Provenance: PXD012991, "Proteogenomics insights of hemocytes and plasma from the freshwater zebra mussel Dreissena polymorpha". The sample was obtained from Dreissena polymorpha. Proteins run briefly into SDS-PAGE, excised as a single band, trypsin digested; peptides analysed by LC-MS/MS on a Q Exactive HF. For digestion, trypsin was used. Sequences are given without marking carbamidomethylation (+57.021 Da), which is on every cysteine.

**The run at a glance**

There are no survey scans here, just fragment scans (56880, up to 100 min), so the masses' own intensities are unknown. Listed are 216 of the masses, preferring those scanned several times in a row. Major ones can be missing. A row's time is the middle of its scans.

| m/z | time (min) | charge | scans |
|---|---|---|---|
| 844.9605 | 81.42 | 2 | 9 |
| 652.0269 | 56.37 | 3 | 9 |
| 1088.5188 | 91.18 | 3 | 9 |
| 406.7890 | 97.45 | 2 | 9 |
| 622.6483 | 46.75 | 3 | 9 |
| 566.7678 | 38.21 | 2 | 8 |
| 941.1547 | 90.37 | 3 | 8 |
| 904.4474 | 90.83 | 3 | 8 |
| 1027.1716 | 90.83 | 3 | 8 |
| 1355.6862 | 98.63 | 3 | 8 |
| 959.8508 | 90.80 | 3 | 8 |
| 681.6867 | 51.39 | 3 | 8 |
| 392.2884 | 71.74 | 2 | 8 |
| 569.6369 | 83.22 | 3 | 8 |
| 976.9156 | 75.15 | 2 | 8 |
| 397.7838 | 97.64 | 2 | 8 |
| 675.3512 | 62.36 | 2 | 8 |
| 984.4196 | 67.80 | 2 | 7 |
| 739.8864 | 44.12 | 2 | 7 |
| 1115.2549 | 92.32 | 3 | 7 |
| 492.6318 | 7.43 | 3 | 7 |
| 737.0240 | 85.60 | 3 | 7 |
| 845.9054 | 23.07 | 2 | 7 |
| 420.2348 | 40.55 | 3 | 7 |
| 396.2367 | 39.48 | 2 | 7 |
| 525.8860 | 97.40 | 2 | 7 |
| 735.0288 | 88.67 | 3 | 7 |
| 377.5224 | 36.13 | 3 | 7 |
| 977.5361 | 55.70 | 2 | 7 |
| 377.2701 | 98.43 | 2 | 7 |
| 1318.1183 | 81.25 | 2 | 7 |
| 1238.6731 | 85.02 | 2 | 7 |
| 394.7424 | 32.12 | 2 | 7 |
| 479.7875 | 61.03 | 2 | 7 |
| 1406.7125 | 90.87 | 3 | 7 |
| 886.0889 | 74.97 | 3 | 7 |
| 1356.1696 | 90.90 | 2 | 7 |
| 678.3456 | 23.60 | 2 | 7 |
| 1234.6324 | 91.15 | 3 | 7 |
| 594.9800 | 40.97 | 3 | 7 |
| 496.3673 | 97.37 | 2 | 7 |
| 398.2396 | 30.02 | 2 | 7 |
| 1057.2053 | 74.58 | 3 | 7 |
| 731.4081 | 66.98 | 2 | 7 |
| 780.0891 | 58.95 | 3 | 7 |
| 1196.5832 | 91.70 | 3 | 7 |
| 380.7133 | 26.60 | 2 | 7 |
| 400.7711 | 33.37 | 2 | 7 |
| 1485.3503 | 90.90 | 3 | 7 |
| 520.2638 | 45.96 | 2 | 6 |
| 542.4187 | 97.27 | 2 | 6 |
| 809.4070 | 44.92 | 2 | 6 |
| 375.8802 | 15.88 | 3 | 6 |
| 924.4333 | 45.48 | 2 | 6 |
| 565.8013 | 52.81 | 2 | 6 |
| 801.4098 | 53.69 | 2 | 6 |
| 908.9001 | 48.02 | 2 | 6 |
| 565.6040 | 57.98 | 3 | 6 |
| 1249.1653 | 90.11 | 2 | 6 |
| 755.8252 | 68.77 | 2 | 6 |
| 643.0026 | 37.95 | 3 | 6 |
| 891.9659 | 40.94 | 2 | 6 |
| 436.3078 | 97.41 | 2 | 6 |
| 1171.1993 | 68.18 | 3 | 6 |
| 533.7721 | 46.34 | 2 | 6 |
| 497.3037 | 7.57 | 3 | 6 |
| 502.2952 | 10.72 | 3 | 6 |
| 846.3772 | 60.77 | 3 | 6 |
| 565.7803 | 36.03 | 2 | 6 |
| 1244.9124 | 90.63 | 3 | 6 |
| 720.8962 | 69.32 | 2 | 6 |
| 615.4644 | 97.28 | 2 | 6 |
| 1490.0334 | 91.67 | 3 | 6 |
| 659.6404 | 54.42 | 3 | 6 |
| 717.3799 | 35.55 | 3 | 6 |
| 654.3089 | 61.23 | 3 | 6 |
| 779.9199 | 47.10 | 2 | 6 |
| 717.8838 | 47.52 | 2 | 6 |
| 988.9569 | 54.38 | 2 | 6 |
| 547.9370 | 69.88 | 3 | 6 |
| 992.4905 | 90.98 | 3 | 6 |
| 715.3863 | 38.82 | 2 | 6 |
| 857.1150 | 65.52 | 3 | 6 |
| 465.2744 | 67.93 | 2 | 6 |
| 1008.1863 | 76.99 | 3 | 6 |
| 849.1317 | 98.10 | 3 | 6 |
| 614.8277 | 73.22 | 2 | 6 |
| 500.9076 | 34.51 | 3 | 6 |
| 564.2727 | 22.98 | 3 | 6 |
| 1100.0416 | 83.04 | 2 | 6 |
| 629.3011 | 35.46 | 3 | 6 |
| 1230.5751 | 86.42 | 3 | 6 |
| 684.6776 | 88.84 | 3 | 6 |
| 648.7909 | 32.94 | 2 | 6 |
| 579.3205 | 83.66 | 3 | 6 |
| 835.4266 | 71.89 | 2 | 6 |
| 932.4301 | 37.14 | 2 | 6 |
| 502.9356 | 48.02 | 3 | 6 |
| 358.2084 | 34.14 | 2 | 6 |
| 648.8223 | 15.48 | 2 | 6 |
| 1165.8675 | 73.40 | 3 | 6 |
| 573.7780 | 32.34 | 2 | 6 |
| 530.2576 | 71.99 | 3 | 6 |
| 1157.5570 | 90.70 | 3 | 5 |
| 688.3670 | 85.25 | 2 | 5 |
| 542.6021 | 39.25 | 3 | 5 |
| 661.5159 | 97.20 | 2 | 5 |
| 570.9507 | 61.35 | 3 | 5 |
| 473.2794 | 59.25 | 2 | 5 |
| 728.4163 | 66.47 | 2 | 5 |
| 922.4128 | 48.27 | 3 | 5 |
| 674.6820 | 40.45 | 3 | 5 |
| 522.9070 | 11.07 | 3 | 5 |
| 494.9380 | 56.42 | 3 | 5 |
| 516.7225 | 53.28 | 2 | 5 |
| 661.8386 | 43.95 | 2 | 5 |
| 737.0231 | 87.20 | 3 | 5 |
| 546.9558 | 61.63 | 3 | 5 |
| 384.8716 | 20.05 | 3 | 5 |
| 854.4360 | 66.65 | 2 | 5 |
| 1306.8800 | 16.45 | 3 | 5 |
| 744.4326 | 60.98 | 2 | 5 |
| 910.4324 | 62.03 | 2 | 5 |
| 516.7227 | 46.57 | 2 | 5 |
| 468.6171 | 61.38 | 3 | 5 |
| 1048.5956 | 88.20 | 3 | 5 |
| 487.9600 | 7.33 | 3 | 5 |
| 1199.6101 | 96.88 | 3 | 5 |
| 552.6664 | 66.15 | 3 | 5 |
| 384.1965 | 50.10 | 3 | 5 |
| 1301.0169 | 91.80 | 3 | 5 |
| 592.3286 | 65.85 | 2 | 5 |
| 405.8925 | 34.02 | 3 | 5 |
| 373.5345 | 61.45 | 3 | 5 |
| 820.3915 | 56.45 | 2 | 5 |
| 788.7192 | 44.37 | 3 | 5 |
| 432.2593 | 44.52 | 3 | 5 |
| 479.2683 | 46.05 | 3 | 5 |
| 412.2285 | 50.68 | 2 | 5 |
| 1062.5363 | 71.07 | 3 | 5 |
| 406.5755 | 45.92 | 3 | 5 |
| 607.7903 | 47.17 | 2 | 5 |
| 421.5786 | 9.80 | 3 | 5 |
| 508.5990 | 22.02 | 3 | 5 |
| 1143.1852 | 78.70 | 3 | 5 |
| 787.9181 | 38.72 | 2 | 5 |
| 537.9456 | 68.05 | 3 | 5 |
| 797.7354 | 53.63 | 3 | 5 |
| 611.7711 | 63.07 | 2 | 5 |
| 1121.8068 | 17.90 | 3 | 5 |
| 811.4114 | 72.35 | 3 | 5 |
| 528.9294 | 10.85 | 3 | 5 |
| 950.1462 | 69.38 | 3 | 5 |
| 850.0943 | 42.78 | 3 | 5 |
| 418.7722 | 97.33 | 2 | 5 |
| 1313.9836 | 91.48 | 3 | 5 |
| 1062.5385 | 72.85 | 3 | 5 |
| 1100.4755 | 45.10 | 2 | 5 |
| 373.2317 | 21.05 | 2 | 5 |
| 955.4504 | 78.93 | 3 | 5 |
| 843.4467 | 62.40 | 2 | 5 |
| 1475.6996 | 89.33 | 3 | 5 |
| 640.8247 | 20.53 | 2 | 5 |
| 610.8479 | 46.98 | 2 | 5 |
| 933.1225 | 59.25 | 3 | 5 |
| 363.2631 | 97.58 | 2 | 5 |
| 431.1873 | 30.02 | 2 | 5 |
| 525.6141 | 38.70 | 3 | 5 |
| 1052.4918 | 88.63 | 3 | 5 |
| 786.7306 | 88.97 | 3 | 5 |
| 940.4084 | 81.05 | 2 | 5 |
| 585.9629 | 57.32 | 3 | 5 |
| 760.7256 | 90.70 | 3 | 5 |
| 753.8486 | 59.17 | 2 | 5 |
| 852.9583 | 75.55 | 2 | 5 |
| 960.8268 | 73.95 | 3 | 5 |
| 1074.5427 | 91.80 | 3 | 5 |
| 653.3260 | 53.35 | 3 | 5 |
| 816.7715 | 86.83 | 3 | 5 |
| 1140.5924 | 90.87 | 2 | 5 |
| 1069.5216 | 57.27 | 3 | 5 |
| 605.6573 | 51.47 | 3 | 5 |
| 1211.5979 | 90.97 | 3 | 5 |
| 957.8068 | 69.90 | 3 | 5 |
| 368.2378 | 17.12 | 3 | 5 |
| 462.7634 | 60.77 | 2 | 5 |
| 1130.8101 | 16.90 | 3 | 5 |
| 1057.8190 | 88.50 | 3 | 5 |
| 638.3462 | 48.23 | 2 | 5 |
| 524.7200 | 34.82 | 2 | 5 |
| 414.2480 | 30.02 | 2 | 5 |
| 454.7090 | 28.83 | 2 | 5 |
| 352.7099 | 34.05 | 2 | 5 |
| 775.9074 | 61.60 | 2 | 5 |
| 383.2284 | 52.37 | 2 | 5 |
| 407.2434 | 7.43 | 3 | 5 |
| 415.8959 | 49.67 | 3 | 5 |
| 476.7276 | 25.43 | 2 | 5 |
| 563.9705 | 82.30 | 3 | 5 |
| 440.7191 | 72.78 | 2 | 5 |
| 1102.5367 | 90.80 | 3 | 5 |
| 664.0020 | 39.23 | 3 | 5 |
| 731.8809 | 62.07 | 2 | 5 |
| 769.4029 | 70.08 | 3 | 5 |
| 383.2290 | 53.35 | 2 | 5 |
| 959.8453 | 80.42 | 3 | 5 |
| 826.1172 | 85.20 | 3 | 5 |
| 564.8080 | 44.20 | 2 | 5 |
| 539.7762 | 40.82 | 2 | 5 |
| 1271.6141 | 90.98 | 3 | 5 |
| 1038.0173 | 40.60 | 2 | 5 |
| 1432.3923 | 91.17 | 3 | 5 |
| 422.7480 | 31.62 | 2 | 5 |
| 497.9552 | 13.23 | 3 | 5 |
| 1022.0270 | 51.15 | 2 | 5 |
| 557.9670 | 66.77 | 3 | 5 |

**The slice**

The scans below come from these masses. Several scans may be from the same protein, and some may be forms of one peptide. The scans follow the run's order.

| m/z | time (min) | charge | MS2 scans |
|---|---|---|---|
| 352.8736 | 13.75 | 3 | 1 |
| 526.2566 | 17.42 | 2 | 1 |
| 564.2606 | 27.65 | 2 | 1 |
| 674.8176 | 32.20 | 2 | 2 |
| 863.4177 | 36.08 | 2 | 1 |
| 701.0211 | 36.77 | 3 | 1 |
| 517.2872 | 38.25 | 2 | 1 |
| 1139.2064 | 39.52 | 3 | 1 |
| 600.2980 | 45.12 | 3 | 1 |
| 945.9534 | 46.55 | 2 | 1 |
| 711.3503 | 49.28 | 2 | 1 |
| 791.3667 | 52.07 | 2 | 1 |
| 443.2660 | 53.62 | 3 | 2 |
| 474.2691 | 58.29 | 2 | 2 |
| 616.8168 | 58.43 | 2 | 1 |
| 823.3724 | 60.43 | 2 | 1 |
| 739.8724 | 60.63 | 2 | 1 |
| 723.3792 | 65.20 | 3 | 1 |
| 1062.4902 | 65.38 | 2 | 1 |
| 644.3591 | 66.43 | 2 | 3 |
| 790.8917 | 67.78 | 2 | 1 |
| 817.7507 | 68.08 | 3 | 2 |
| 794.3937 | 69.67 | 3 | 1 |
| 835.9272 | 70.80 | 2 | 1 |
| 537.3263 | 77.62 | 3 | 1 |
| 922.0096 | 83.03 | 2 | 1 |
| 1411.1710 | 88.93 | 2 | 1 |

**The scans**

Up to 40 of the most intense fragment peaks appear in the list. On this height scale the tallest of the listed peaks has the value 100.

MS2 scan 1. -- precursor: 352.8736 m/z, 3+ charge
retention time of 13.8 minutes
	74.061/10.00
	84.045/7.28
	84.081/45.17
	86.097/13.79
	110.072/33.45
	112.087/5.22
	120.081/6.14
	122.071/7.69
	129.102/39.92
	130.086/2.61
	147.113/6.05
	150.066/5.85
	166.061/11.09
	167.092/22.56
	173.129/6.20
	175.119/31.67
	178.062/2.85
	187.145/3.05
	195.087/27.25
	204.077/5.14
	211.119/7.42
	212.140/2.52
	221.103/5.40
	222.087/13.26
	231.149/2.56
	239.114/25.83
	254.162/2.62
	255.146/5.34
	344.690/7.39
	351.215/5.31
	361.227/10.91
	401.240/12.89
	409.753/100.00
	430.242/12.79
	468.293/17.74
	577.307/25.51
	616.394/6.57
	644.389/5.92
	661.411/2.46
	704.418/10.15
Best candidate: THPPRPPVR
Chance of being right: 0.85
Source protein: Uncharacterized protein (DPMN_102110, A0A9D4LJX8)
What each peak is: {"409.753": "y7^2", "110.072": "imm H", "175.119": "y1", "239.114": "b2", "468.293": "y4", "401.240": "y7-NH3^2", "361.227": "y6^2", "704.418": "y6-NH3", "74.061": "a1", "211.119": "a2", "644.389": "int(PPRPPV)", "221.103": "b2-H2O", "351.215": "int(PPR)", "112.087": "imm R-NH3", "254.162": "int(PR)"}

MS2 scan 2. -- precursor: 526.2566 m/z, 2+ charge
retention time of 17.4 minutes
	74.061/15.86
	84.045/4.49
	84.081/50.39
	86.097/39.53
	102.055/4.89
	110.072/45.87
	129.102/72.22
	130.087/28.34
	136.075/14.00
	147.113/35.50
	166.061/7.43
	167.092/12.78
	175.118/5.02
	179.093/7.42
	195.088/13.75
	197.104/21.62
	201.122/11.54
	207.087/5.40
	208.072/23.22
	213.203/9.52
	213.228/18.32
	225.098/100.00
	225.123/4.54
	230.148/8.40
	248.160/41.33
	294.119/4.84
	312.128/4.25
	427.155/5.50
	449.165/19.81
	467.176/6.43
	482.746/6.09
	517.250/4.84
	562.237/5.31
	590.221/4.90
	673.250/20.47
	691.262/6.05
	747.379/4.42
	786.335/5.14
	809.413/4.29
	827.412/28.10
Best candidate: SHSDYTITK
Chance of being right: 0.99
Source protein: 3'(2'),5'-bisphosphate nucleotidase 1 (DPMN_095402, A0A9D4L9D6)
What each peak is: {"225.098": "b2", "129.102": "y1-H2O", "84.081": "imm K-NH3", "110.072": "imm H", "248.160": "y2", "86.097": "imm L/I", "147.113": "y1", "130.087": "y1-NH3", "827.412": "y7", "197.104": "a2", "673.250": "b6-H2O", "74.061": "imm T", "136.075": "imm Y", "230.148": "y2-H2O", "467.176": "int(SDYT)", "482.746": "y8^2", "691.262": "b6", "427.155": "b4", "207.087": "b2-H2O", "786.335": "b7-H2O", "590.221": "b5", "517.250": "precursor-H2O^2", "294.119": "b3-H2O", "809.413": "y7-H2O", "312.128": "b3"}

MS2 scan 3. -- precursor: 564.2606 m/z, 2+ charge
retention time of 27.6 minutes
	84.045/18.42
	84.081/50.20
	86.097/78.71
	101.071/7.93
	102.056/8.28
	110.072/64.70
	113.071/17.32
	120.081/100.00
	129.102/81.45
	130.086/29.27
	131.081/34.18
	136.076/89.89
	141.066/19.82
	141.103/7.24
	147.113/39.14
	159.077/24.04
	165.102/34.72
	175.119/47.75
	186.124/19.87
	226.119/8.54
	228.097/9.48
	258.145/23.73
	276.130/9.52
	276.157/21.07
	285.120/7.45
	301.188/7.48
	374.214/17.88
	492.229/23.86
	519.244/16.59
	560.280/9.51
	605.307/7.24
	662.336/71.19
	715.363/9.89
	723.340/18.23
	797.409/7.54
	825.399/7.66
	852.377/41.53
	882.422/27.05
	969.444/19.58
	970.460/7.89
Best candidate: GTSGYGLSEEK
Chance of being right: 0.90
Source protein: Uncharacterized protein (DPMN_193791, A0A9D3Y3Z6)
What each peak is: {"136.076": "imm Y", "129.102": "y1-H2O", "86.097": "imm L/I", "662.336": "y6", "84.081": "imm K-NH3", "852.377": "b9", "147.113": "y1", "131.081": "a2", "130.086": "y1-NH3", "882.422": "y8", "159.077": "b2", "492.229": "y4", "258.145": "y2-H2O", "276.157": "y2", "141.066": "b2-H2O", "969.444": "y9", "84.045": "imm E-H2O", "723.340": "b8", "228.097": "b3-H2O", "102.056": "imm E", "825.399": "y7", "285.120": "b4-H2O", "605.307": "y5"}

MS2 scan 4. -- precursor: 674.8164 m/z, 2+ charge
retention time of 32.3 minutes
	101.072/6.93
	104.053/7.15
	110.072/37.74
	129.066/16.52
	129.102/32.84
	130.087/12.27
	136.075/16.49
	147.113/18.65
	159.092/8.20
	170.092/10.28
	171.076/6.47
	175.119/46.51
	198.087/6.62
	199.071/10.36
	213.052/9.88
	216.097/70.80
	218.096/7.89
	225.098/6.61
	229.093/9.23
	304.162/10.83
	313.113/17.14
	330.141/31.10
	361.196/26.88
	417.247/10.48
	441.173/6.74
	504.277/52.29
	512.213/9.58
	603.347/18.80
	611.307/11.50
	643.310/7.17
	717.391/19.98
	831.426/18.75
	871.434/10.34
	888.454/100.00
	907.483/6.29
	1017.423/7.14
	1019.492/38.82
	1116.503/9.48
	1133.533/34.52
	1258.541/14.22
Best candidate: TNNMGNNVSLER
Chance of being right: 0.99
Source protein: Large ribosomal subunit protein eL22 (DPMN_129218, A0A9D4K0B8)
What each peak is: {"888.454": "y8", "216.097": "b2", "504.277": "y4", "175.119": "y1", "1019.492": "y9", "1133.533": "y10", "330.141": "b3", "717.391": "y6", "603.347": "y5", "831.426": "y7", "313.113": "b3-NH3", "304.162": "y2", "417.247": "y3", "199.071": "b2-NH3", "871.434": "y8-NH3", "1116.503": "y10-NH3", "229.093": "int(NN)", "104.053": "imm M", "198.087": "b2-H2O"}

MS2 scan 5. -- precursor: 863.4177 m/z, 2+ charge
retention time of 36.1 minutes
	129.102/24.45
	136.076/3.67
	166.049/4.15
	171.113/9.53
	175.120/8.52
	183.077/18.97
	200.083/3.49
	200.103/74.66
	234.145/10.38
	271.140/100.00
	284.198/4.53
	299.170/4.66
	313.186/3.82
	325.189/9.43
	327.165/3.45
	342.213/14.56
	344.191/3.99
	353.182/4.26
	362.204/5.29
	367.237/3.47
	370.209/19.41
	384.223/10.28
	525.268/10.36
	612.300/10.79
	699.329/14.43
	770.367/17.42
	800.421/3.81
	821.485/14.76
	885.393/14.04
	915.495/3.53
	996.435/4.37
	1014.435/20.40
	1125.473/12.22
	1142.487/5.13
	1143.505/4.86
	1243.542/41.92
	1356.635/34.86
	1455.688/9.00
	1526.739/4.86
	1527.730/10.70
Best candidate: AQAVLTQEDASSYQSK
Chance of being right: 0.99
Source protein: RH1 domain-containing protein (DPMN_107133, A0A9D4K6K6)
What each peak is: {"271.140": "b3", "200.103": "b2", "1243.542": "y11", "1356.635": "y12", "129.102": "y1-H2O", "1014.435": "y9", "370.209": "b4", "183.077": "b2-NH3", "770.367": "y7", "342.213": "a4", "699.329": "y6", "885.393": "y8", "1125.473": "y10-NH3", "612.300": "y5", "234.145": "y2", "525.268": "y4", "171.113": "int(AV)", "1455.688": "y13", "362.204": "y3", "1142.487": "y10", "1526.739": "y14", "299.170": "int(QAV)", "284.198": "int(AVL)", "996.435": "y9-H2O", "353.182": "b4-NH3", "344.191": "y3-H2O", "136.076": "imm Y"}

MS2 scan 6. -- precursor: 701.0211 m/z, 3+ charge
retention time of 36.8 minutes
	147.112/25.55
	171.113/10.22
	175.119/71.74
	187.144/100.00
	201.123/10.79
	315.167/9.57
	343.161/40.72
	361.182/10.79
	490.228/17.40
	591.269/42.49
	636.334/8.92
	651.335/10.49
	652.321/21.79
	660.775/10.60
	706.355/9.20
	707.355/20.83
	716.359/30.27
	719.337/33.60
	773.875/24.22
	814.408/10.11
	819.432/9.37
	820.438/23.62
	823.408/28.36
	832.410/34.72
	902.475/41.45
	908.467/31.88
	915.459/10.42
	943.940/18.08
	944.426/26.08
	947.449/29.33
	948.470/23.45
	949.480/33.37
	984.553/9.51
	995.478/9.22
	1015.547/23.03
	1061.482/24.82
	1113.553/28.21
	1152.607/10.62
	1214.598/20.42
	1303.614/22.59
Best candidate: GDLGIVDKGGKNDLQTEADR
Chance of being right: 0.99
Source protein: 3'(2'),5'-bisphosphate nucleotidase 1 (DPMN_095402, A0A9D4L9D6)
What each peak is: {"175.119": "y1", "591.269": "y5", "343.161": "b4", "832.410": "y7", "719.337": "y6", "908.467": "y17^2", "716.359": "y13^2", "947.449": "y8", "823.408": "y15^2", "1061.482": "y9", "773.875": "y14^2", "1303.614": "y12", "652.321": "y12^2", "707.355": "y13-H2O^2", "490.228": "y4", "361.182": "y3", "171.113": "int(LG)", "814.408": "y7-H2O", "315.167": "a4"}

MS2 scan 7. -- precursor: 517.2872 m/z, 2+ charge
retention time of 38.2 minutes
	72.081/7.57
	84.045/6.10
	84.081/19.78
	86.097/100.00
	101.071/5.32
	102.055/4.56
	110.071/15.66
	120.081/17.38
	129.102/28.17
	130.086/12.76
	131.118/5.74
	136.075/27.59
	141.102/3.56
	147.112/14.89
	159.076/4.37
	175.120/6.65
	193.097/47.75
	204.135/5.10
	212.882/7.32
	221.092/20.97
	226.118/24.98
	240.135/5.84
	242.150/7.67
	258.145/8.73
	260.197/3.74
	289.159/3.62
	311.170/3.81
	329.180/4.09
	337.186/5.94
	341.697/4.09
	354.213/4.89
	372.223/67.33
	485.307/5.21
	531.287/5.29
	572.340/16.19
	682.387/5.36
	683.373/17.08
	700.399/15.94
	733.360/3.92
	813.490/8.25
Best candidate: GYIQSLPQK
Chance of being right: 0.99
Source protein: Mitogen-activated protein kinase (DPMN_007746, A0A9D4MWR7)
What each peak is: {"86.097": "imm L/I", "372.223": "y3", "193.097": "a2", "129.102": "y1-H2O", "136.075": "imm Y", "226.118": "int(PQ)", "221.092": "b2", "84.081": "imm K-NH3", "683.373": "y6-NH3", "572.340": "y5", "700.399": "y6", "147.112": "y1", "130.086": "y1-NH3", "258.145": "y2-NH3", "242.150": "int(IQ)", "84.045": "imm Q-NH3", "682.387": "y6-H2O", "101.071": "imm Q", "485.307": "y4", "354.213": "y3-H2O", "329.180": "int(IQS)", "341.697": "y6-H2O^2", "311.170": "int(IQS-H2O)"}

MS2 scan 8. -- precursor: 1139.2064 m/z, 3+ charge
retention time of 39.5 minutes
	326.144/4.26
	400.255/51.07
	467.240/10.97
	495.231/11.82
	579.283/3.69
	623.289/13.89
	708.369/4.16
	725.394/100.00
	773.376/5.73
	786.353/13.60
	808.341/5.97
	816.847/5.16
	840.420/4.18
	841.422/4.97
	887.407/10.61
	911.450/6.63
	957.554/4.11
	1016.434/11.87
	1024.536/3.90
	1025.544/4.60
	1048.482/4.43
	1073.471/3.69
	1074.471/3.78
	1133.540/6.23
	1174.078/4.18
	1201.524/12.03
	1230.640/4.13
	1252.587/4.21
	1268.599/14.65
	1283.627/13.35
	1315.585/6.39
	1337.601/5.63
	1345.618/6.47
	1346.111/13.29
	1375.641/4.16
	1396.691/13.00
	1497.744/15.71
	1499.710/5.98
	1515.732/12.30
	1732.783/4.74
Best candidate: VGSNHQYTEGQNSETVSVTKEDIADPNNPGVK picked at isotope +1
Chance of being right: 0.99
Source protein: Uncharacterized protein (DPMN_193791, A0A9D3Y3Z6)
What each peak is: {"725.394": "y7", "400.255": "y4", "1497.744": "y14", "1268.599": "y12", "623.289": "b6", "786.353": "b7", "1346.111": "b25^2 isotope", "1396.691": "y13", "1201.524": "b11", "1016.434": "b9", "495.231": "b5", "887.407": "b8", "911.450": "y9", "1345.618": "b25^2", "1315.585": "b12", "808.341": "b15-NH3^2", "816.847": "b15^2", "841.422": "y8 isotope", "1025.544": "y10 isotope", "326.144": "int(PNN)", "1252.587": "b23^2", "840.420": "y8", "708.369": "y7-NH3", "1024.536": "y10", "1074.471": "b10 isotope", "1073.471": "b10"}

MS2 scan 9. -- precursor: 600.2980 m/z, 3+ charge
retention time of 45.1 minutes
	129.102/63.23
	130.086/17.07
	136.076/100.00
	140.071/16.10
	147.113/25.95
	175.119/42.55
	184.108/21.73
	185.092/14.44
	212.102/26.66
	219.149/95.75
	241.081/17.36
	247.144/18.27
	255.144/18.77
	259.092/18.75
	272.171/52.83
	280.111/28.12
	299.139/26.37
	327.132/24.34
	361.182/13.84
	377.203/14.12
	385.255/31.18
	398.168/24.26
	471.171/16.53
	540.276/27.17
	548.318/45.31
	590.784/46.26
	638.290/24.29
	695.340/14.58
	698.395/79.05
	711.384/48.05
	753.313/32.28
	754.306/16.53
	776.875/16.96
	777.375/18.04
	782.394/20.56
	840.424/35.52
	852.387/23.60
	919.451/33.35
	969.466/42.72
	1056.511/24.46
Best candidate: FVYYAVHHYIETEK
Chance of being right: 0.99
Source protein: protein-tyrosine-phosphatase (DPMN_168462, A0A9D4IX92)
What each peak is: {"136.076": "imm Y", "219.149": "a2", "129.102": "y1-H2O", "590.784": "b9^2", "919.451": "y7", "147.113": "y1", "1056.511": "y8", "398.168": "int(YYA)", "782.394": "y6", "247.144": "b2", "777.375": "y12^2 isotope", "130.086": "y1-NH3", "776.875": "y12^2", "695.340": "y11^2", "377.203": "y3"}

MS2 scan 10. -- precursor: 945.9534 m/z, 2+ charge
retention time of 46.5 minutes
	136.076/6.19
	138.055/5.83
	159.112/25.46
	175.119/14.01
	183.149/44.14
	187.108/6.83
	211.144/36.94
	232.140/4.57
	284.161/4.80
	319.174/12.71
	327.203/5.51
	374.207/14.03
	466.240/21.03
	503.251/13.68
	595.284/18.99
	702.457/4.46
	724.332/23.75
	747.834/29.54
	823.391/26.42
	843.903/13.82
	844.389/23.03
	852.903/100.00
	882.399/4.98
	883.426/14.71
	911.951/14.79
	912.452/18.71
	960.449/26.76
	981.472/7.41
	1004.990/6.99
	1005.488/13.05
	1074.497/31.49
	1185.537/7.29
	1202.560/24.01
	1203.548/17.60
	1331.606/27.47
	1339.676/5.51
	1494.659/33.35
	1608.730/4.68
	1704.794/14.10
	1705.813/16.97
Best candidate: SVPIYEQNHVEEFSGR
Chance of being right: 0.99
Source protein: Uncharacterized protein (DPMN_102110, A0A9D4LJX8)
What each peak is: {"852.903": "y14^2", "183.149": "int(PI-CO)", "211.144": "int(PI)", "1494.659": "y12", "1074.497": "y9", "747.834": "y12^2", "1331.606": "y11", "960.449": "y8", "823.391": "y7", "159.112": "a2", "1202.560": "y10", "724.332": "y6", "844.389": "y14-NH3^2", "466.240": "y4", "595.284": "y5", "1704.794": "y14", "374.207": "int(PIY)", "175.119": "y1", "843.903": "y14-H2O^2", "503.251": "int(PIYE)", "319.174": "y3", "1185.537": "y10-NH3", "187.108": "b2", "136.076": "imm Y", "284.161": "b3", "232.140": "y2"}

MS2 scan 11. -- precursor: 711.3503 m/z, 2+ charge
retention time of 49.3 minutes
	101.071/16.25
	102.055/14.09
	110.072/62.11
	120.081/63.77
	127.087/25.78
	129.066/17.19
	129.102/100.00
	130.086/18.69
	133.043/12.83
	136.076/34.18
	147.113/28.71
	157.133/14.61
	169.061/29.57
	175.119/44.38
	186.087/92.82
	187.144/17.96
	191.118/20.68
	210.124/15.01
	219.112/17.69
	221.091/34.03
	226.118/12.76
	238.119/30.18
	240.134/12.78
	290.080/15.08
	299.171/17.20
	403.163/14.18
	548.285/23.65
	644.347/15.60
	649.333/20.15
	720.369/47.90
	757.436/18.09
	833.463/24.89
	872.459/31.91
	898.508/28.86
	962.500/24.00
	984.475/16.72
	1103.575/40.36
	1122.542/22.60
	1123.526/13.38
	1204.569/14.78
Best candidate: GQLCEIATCQLK picked at isotope +1
Chance of being right: 0.99
Source protein: EGF-like domain-containing protein (DPMN_184523, A0A9D4DL28)
What each peak is: {"129.102": "y1-H2O", "186.087": "b2", "720.369": "y6", "169.061": "b2-NH3", "147.113": "y1", "833.463": "y7", "962.500": "y8", "548.285": "y4", "1122.542": "y9", "649.333": "y5", "130.086": "y1-NH3", "299.171": "b3", "101.071": "imm Q", "403.163": "int(LCE)", "102.055": "imm E", "133.043": "imm C(cam)"}

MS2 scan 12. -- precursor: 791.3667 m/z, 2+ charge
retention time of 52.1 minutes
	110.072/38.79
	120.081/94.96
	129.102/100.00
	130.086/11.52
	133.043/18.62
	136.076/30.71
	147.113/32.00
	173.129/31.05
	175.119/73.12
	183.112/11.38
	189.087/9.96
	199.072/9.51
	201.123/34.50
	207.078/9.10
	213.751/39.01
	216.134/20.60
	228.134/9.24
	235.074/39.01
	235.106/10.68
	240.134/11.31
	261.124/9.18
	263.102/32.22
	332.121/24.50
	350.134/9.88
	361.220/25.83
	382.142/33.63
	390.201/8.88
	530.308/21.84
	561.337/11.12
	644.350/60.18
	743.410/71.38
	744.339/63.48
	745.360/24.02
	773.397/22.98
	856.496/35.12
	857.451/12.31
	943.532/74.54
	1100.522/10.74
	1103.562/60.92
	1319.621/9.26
Best candidate: FDSECSLVNNQLR
Chance of being right: 0.99
Source protein: EGF-like domain-containing protein (DPMN_184523, A0A9D4DL28)
What each peak is: {"120.081": "imm F", "943.532": "y8", "175.119": "y1", "743.410": "y6", "1103.562": "y9", "644.350": "y5", "856.496": "y7", "201.123": "int(SL)", "263.102": "b2", "173.129": "int(SL-CO)", "332.121": "b3-H2O", "530.308": "y4", "133.043": "imm C(cam)", "183.112": "int(SL-H2O)", "235.106": "a2", "350.134": "b3", "1319.621": "y11"}

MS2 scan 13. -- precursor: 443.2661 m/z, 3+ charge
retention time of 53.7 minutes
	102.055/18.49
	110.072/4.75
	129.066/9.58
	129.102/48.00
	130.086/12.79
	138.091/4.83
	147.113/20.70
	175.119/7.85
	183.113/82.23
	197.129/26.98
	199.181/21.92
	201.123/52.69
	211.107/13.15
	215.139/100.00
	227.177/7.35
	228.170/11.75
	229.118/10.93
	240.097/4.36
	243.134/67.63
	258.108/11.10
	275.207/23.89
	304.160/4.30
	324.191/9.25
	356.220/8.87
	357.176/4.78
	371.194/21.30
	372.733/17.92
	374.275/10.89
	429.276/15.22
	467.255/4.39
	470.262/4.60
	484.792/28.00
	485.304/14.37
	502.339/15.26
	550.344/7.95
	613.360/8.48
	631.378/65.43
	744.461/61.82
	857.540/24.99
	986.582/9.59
Best candidate: DLLEIEKLLNK
Chance of being right: 0.90
Source protein: Uncharacterized protein (DPMN_168278, A0A9D4IZI1)
What each peak is: {"744.461": "y6", "201.123": "a2", "129.102": "y1-H2O", "484.792": "y8-H2O^2", "857.540": "y7", "147.113": "y1", "102.055": "imm E", "372.733": "y6^2", "429.276": "y7^2", "211.107": "b2-H2O", "130.086": "y1-NH3", "229.118": "b2", "986.582": "y8", "324.191": "b3-H2O", "356.220": "int(LLE)", "550.344": "y9^2"}

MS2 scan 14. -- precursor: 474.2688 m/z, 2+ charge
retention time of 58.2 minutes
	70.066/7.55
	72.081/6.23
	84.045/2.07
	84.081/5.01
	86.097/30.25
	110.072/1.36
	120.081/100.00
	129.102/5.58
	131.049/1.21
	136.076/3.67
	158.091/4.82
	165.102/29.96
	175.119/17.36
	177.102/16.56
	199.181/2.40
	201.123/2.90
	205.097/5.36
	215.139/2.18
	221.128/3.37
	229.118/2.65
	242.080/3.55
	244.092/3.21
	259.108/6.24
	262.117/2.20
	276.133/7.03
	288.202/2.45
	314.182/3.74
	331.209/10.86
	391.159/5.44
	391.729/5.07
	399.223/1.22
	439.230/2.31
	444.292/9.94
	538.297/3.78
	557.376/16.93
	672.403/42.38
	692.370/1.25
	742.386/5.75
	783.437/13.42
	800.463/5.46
Best candidate: FQDLLGVR
Chance of being right: 0.99
Source protein: Uncharacterized protein (DPMN_102110, A0A9D4LJX8)
What each peak is: {"120.081": "imm F", "672.403": "y6", "86.097": "imm L/I", "175.119": "y1", "557.376": "y5", "783.437": "y7-NH3", "331.209": "y3", "444.292": "y4", "276.133": "b2", "259.108": "b2-NH3", "72.081": "imm V", "800.463": "y7", "391.159": "b3", "391.729": "y7-H2O^2", "158.091": "y1-NH3", "314.182": "y3-NH3", "244.092": "int(QD)", "201.123": "int(DL-CO)", "229.118": "int(DL)", "84.045": "imm Q-NH3", "399.223": "int(DLLG)"}

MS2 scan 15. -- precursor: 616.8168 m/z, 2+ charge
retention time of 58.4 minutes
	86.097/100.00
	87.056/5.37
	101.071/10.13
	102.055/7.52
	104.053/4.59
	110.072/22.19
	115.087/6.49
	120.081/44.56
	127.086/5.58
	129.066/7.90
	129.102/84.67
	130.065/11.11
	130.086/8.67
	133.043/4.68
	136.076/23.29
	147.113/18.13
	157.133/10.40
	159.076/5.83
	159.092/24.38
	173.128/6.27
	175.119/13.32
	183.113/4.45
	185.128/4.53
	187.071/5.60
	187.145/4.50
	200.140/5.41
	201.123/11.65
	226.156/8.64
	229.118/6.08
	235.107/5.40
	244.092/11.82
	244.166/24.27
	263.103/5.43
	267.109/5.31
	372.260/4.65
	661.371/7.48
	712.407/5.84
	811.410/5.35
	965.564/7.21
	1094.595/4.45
Best candidate: GAGDGTISWGLAK
Chance of being right: 0.90
Source protein: UBC core domain-containing protein (DPMN_173420, A0A9D4IFH4)
What each peak is: {"86.097": "imm L/I", "129.102": "y1-H2O", "159.092": "imm W", "147.113": "y1", "244.092": "int(AGD)", "201.123": "y2-NH3", "101.071": "a2", "130.086": "y1-NH3", "129.066": "b2", "661.371": "y6", "200.140": "y2-H2O"}

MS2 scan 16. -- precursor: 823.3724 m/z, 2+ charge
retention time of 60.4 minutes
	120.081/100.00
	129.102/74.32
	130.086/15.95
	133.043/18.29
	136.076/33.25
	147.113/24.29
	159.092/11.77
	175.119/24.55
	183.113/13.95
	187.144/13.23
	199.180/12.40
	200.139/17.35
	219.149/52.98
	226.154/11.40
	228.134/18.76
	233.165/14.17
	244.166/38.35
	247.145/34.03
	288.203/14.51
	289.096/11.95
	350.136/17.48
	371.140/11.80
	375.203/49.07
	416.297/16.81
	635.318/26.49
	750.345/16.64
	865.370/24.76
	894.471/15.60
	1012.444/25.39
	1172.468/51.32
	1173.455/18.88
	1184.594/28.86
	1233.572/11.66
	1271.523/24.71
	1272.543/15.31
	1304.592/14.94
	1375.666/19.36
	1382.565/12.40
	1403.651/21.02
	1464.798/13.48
Best candidate: FVQVCFDDSCQIK
Chance of being right: 0.99
Source protein: Uncharacterized protein (DPMN_102110, A0A9D4LJX8)
What each peak is: {"120.081": "imm F", "129.102": "y1-H2O", "219.149": "a2", "1172.468": "y9", "375.203": "b3", "247.145": "b2", "635.318": "y5", "1012.444": "y8", "865.370": "y7", "1271.523": "y10", "147.113": "y1", "228.134": "int(VQ)", "133.043": "imm C(cam)", "200.139": "int(VQ-CO)", "750.345": "y6", "130.086": "y1-NH3", "1382.565": "y11-NH3", "289.096": "int(CQ)"}

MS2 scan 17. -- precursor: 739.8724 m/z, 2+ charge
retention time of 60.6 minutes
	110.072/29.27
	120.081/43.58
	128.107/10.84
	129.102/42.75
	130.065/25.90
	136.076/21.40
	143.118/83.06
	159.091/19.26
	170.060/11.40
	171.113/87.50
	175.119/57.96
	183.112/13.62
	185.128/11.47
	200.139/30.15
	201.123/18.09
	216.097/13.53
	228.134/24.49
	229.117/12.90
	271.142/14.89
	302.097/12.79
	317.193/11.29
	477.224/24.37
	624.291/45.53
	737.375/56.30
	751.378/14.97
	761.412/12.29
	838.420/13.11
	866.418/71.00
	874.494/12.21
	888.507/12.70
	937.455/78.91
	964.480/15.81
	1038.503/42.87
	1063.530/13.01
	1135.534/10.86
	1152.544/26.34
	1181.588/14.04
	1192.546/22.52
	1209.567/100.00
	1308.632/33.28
Best candidate: AVVGNTAELFCAAR
Chance of being right: 0.99
Source protein: Uncharacterized protein (DPMN_193791, A0A9D3Y3Z6)
What each peak is: {"1209.567": "y11", "171.113": "b2", "143.118": "a2", "937.455": "y8", "866.418": "y7", "175.119": "y1", "737.375": "y6", "624.291": "y5", "120.081": "imm F", "1038.503": "y9", "1308.632": "y12", "1152.544": "y10", "477.224": "y4", "1192.546": "y11-NH3", "271.142": "int(VGN)", "216.097": "int(NT)", "317.193": "y3"}

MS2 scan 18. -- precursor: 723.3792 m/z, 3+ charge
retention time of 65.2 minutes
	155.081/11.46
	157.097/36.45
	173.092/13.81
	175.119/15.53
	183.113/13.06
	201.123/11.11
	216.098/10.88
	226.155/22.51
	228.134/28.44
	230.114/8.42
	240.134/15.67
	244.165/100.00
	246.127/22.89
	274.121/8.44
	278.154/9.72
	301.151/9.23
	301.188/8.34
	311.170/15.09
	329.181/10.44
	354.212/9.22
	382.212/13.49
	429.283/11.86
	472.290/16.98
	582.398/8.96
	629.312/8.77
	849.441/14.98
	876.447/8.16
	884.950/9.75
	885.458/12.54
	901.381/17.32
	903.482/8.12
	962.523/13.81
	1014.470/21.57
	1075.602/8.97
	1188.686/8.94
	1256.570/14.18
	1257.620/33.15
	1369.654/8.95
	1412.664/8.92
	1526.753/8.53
Best candidate: GVATAGVINQPFHNFEEIPK
Chance of being right: 0.90
Source protein: 3'(2'),5'-bisphosphate nucleotidase 1 (DPMN_095402, A0A9D4L9D6)
What each peak is: {"244.165": "y2", "157.097": "b2", "1257.620": "y10", "228.134": "b3", "226.155": "y2-H2O", "311.170": "b4-H2O", "173.092": "int(AT)", "382.212": "b5-H2O", "885.458": "y15^2 isotope", "155.081": "int(AT-H2O)", "329.181": "b4", "884.950": "y15^2", "301.151": "int(ATAG)", "629.312": "y10^2", "230.114": "int(TAG)", "301.188": "a4", "876.447": "y7"}
Probably co-isolated: KELLITEIEVMK (2+, m/z 723.42): y2 278.154, y7 849.441, y8 962.523, y9 1075.602, y10 1188.686

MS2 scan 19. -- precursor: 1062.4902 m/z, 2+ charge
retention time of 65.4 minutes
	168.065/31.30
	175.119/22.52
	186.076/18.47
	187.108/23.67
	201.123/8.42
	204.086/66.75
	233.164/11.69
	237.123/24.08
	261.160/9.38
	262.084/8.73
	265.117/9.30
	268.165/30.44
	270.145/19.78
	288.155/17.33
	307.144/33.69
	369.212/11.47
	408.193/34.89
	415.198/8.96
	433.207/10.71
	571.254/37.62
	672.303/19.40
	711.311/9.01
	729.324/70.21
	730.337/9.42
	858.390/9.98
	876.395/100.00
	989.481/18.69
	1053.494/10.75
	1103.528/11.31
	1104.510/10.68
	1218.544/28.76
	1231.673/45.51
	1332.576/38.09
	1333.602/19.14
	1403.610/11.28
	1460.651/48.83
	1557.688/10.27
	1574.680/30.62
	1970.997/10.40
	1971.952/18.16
Best candidate: VSVTYNGANDNIFGTYTCK
Chance of being right: 0.99
Source protein: Uncharacterized protein (DPMN_193791, A0A9D3Y3Z6)
What each peak is: {"876.395": "y7", "729.324": "y6", "1460.651": "y13", "1332.576": "y11", "571.254": "y4", "408.193": "y3", "307.144": "y2", "1574.680": "y14", "268.165": "b3-H2O", "1218.544": "y10", "237.123": "int(TY-CO)", "187.108": "b2", "270.145": "int(SVT-H2O)", "672.303": "y5", "989.481": "y8", "288.155": "int(SVT)", "233.164": "int(IF-CO)", "369.212": "b4-H2O", "1103.528": "y9", "1403.610": "y12", "1053.494": "precursor-H2O^2", "1557.688": "y14-NH3", "858.390": "y7-H2O", "261.160": "int(IF)", "265.117": "int(TY)", "711.311": "y6-H2O", "262.084": "int(TC)", "201.123": "int(VT)"}

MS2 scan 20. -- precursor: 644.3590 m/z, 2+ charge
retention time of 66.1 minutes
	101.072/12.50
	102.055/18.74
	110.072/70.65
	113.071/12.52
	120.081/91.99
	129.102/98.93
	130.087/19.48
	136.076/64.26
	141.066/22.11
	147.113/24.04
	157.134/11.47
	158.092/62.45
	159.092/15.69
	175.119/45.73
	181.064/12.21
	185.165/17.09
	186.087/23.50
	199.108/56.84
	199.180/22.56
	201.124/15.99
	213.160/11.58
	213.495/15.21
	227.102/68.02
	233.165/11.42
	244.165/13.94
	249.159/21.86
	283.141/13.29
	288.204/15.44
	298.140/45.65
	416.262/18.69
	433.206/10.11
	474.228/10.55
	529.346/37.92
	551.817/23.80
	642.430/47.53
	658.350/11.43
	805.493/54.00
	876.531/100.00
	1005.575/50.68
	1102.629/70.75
Best candidate: NAPEAYLIQLR
Chance of being right: 0.99
Source protein: GBD/FH3 domain-containing protein (DPMN_062208, A0A9D4HJZ5)
What each peak is: {"876.531": "y7", "1102.629": "y9", "227.102": "int(PE)", "136.076": "imm Y", "158.092": "a2", "199.108": "int(PE-CO)", "805.493": "y6", "1005.575": "y8", "642.430": "y5", "175.119": "y1", "298.140": "int(APE)", "529.346": "y4", "551.817": "y9^2", "186.087": "b2", "102.055": "imm E", "416.262": "y3", "288.204": "y2", "283.141": "b3", "101.072": "imm Q"}

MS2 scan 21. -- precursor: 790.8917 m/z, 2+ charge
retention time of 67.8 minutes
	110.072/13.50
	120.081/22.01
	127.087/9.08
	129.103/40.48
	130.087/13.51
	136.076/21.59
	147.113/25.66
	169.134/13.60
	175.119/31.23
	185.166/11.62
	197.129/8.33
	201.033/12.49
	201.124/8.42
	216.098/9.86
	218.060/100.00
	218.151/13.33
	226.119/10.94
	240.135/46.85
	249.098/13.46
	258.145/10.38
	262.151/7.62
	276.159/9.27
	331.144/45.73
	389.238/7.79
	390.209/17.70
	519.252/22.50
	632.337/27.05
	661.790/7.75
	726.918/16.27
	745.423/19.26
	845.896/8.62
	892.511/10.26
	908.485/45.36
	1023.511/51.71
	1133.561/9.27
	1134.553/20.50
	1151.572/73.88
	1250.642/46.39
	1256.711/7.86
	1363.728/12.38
Best candidate: GCIVQDYLLEQSR
Chance of being right: 0.99
Source protein: Uncharacterized protein (DPMN_102110, A0A9D4LJX8)
What each peak is: {"218.060": "b2", "1151.572": "y9", "1023.511": "y8", "1250.642": "y10", "331.144": "b3", "908.485": "y7", "175.119": "y1", "632.337": "y5", "519.252": "y4", "136.076": "imm Y", "1134.553": "y9-NH3", "745.423": "y6", "390.209": "y3", "1363.728": "y11", "216.098": "int(QS)", "1133.561": "y9-H2O", "262.151": "y2"}

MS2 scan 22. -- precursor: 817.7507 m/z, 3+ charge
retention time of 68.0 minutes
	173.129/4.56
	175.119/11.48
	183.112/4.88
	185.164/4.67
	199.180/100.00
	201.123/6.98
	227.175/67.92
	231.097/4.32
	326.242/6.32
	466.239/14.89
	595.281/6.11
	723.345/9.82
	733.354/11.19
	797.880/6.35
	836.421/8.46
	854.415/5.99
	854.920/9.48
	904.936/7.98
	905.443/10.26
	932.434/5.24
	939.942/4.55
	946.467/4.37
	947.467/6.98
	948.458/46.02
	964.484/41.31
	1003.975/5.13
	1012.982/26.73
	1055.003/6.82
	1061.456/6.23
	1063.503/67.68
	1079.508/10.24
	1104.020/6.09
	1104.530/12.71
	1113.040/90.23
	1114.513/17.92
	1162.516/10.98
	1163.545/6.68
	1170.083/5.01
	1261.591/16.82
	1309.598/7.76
Best candidate: no reliable match

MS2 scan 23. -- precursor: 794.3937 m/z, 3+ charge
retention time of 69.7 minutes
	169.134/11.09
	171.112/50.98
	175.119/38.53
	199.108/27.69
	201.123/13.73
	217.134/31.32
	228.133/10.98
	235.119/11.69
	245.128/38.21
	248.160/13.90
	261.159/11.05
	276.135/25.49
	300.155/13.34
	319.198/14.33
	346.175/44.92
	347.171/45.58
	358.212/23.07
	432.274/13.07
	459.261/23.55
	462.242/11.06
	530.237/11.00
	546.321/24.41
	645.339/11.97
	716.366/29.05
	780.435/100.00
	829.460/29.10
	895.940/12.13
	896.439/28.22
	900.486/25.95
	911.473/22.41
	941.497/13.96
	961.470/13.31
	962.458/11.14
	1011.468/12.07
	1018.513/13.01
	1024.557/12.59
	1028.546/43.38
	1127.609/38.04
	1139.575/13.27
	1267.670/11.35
Best candidate: no peptide assigned
A peptide near this m/z would explain some peaks: FQALVQALAGGATSPR (2+, m/z 793.94): y1 175.119, b2 276.135, b3 347.171, y8 716.366, y10 900.486, y11 1028.546, y12 1127.609

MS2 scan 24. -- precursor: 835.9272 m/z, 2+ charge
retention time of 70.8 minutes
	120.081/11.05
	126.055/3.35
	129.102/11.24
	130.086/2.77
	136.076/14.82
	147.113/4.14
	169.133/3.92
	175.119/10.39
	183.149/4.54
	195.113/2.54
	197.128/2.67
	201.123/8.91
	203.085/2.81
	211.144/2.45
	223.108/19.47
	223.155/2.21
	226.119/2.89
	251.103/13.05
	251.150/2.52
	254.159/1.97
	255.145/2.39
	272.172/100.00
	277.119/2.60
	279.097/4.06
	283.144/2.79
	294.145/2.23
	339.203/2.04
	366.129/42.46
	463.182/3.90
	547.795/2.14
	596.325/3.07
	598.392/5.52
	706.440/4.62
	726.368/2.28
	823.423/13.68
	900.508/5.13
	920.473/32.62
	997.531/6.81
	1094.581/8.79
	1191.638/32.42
Best candidate: no peptide assigned

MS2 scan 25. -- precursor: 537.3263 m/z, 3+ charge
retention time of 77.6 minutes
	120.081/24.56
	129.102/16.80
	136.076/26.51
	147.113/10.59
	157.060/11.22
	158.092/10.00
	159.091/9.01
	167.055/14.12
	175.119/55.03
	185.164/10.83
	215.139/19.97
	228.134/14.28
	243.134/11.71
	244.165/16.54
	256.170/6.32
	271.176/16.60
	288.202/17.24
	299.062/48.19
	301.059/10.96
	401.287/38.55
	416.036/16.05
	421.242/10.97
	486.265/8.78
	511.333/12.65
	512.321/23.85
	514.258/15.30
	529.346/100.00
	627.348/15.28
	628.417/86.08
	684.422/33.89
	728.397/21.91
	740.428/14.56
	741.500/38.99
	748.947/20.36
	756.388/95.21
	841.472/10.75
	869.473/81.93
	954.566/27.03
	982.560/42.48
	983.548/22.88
Best candidate: IELRDEILVQLIR
Chance of being right: 0.99
Source protein: Uncharacterized protein (DPMN_102110, A0A9D4LJX8)
What each peak is: {"529.346": "y4", "756.388": "b6", "628.417": "y5", "869.473": "b7", "175.119": "y1", "982.560": "b8", "741.500": "y6", "401.287": "y3", "684.422": "y11^2", "954.566": "a8", "512.321": "b4", "728.397": "a6", "748.947": "y12^2", "215.139": "a2", "288.202": "y2", "271.176": "y2-NH3", "627.348": "b5", "740.428": "y12-NH3^2", "228.134": "int(VQ)", "511.333": "y4-H2O", "243.134": "b2", "158.092": "y1-NH3"}

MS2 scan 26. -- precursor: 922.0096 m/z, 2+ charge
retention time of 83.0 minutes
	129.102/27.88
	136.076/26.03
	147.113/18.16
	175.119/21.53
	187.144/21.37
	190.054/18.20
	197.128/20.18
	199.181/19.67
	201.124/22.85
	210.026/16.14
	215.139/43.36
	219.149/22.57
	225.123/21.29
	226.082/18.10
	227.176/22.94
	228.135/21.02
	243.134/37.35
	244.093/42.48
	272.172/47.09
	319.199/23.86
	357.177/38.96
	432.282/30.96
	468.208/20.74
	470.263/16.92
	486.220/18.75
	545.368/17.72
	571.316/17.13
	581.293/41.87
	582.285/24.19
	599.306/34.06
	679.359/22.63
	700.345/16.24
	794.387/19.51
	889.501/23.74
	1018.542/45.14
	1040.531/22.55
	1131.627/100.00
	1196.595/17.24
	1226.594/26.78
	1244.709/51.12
Best candidate: ELENLILENTELLATK
Chance of being right: 0.99
Source protein: RH1 domain-containing protein (DPMN_107133, A0A9D4K6K6)
What each peak is: {"1131.627": "y10", "1244.709": "y11", "1018.542": "y9", "215.139": "a2", "244.093": "int(EN)", "581.293": "b5-H2O", "357.177": "int(LEN)", "243.134": "b2", "599.306": "b5", "432.282": "y4", "129.102": "y1-H2O", "319.199": "y3", "889.501": "y8", "227.176": "int(LI)", "225.123": "b2-H2O", "228.135": "int(NL)", "468.208": "b4-H2O", "199.181": "int(LI-CO)", "486.220": "b4", "147.113": "y1", "226.082": "int(EN-H2O)", "545.368": "y5", "470.263": "int(LENL)"}

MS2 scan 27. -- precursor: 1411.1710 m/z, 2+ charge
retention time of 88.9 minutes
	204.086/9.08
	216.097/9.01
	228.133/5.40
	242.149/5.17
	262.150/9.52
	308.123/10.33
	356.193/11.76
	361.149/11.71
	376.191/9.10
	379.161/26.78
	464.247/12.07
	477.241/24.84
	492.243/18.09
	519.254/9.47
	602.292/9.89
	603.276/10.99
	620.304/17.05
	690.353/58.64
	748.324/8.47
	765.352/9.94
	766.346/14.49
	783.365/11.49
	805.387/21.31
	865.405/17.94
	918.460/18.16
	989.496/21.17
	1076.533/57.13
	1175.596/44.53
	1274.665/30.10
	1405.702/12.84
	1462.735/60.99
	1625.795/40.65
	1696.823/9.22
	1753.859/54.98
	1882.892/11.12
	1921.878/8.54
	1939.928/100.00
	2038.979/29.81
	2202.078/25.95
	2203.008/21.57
Best candidate: YTNLQYVGEGAYGMVVSALDNVTNSR
Chance of being right: 0.99
Source protein: Mitogen-activated protein kinase (DPMN_007746, A0A9D4MWR7)
What each peak is: {"1939.928": "y19", "1462.735": "y14", "690.353": "y6", "1076.533": "y10", "1753.859": "y17", "1175.596": "y11", "1625.795": "y15", "1274.665": "y12", "2038.979": "y20", "379.161": "b3", "2202.078": "y21", "477.241": "y4", "805.387": "y7", "989.496": "y9", "918.460": "y8", "492.243": "b4", "865.405": "b7-NH3", "620.304": "b5", "766.346": "b6-NH3", "1405.702": "y13", "464.247": "a4", "356.193": "int(NLQ)", "361.149": "b3-H2O", "783.365": "b6", "1882.892": "y18", "603.276": "b5-NH3", "765.352": "b6-H2O", "602.292": "b5-H2O", "262.150": "y2", "519.254": "int(NLQY)", "1696.823": "y16", "376.191": "y3", "216.097": "int(TN)", "1921.878": "y19-H2O", "228.133": "int(NL)", "242.149": "int(LQ)"}

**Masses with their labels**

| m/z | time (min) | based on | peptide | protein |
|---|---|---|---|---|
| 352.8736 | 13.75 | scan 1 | THPPRPPVR | Uncharacterized protein (A0A9D4LJX8) |
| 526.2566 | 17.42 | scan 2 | SHSDYTITK | 3'(2'),5'-bisphosphate nucleotidase 1 (A0A9D4L9D6) |
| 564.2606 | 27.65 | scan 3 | GTSGYGLSEEK | Uncharacterized protein (A0A9D3Y3Z6) |
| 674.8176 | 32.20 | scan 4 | TNNMGNNVSLER | Large ribosomal subunit protein eL22 (A0A9D4K0B8) |
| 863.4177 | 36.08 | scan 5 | AQAVLTQEDASSYQSK | RH1 domain-containing protein (A0A9D4K6K6) |
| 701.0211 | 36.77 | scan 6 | GDLGIVDKGGKNDLQTEADR | 3'(2'),5'-bisphosphate nucleotidase 1 (A0A9D4L9D6) |
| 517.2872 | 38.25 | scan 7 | GYIQSLPQK | Mitogen-activated protein kinase (A0A9D4MWR7) |
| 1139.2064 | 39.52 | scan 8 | VGSNHQYTEGQNSETVSVTKEDIADPNNPGVK picked at isotope +1 | Uncharacterized protein (A0A9D3Y3Z6) |
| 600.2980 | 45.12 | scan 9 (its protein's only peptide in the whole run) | FVYYAVHHYIETEK | protein-tyrosine-phosphatase (A0A9D4IX92) (rests on one peptide) |
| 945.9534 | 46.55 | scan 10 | SVPIYEQNHVEEFSGR | Uncharacterized protein (A0A9D4LJX8) |
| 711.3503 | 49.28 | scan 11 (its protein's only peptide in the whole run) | GQLCEIATCQLK picked at isotope +1 | EGF-like domain-containing protein (A0A9D4DL28) (rests on one peptide) |
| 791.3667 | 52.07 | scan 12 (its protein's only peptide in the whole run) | FDSECSLVNNQLR | EGF-like domain-containing protein (A0A9D4DL28) (rests on one peptide) |
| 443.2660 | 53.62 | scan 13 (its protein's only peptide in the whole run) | DLLEIEKLLNK | Uncharacterized protein (A0A9D4IZI1) (rests on one peptide) |
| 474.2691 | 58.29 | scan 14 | FQDLLGVR | Uncharacterized protein (A0A9D4LJX8) |
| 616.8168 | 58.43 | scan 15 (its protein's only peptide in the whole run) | GAGDGTISWGLAK | UBC core domain-containing protein (A0A9D4IFH4) (rests on one peptide) |
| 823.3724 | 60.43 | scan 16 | FVQVCFDDSCQIK | Uncharacterized protein (A0A9D4LJX8) |
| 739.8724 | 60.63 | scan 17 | AVVGNTAELFCAAR | Uncharacterized protein (A0A9D3Y3Z6) |
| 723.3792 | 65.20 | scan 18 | GVATAGVINQPFHNFEEIPK | 3'(2'),5'-bisphosphate nucleotidase 1 (A0A9D4L9D6) |
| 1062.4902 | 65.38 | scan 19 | VSVTYNGANDNIFGTYTCK | Uncharacterized protein (A0A9D3Y3Z6) |
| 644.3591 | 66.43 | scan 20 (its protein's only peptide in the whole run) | NAPEAYLIQLR | GBD/FH3 domain-containing protein (A0A9D4HJZ5) (rests on one peptide) |
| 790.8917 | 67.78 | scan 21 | GCIVQDYLLEQSR | Uncharacterized protein (A0A9D4LJX8) |
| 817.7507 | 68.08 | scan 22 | unlabelled | - |
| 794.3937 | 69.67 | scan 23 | unlabelled | - |
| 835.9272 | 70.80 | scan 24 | unlabelled | - |
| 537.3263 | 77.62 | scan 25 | IELRDEILVQLIR | Uncharacterized protein (A0A9D4LJX8) |
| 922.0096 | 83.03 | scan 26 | ELENLILENTELLATK | RH1 domain-containing protein (A0A9D4K6K6) |
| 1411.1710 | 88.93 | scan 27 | YTNLQYVGEGAYGMVVSALDNVTNSR | Mitogen-activated protein kinase (A0A9D4MWR7) |

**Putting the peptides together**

- Scans 1, 10, 14, 16, 21 and 25: 6 peptides of Uncharacterized protein (DPMN_102110, A0A9D4LJX8). These scans cover residues 15-30, 129-154, 506-513, 943-951 and 1204-1216 of its 1249 residues.
- Scans 2, 6 and 18: 3 peptides of 3'(2'),5'-bisphosphate nucleotidase 1 (DPMN_095402, A0A9D4L9D6). These scans cover residues 35-54, 146-165 and 199-207 of its 372 residues.
- Scans 3, 8, 17 and 19: 4 peptides of Uncharacterized protein (DPMN_193791, A0A9D3Y3Z6). These scans cover residues 281-294, 419-450, 537-547 and 561-579 of its 674 residues.
- Scans 5 and 26: 2 peptides of RH1 domain-containing protein (DPMN_107133, A0A9D4K6K6). These scans cover residues 349-364 and 582-597 of its 650 residues.
- Scans 7 and 27: 2 peptides of Mitogen-activated protein kinase (DPMN_007746, A0A9D4MWR7). These scans cover residues 24-49 and 261-269 of its 416 residues.
- Scans 11 and 12: 2 peptides of EGF-like domain-containing protein (DPMN_184523, A0A9D4DL28). These scans cover residues 669-681 and 730-741 of its 959 residues.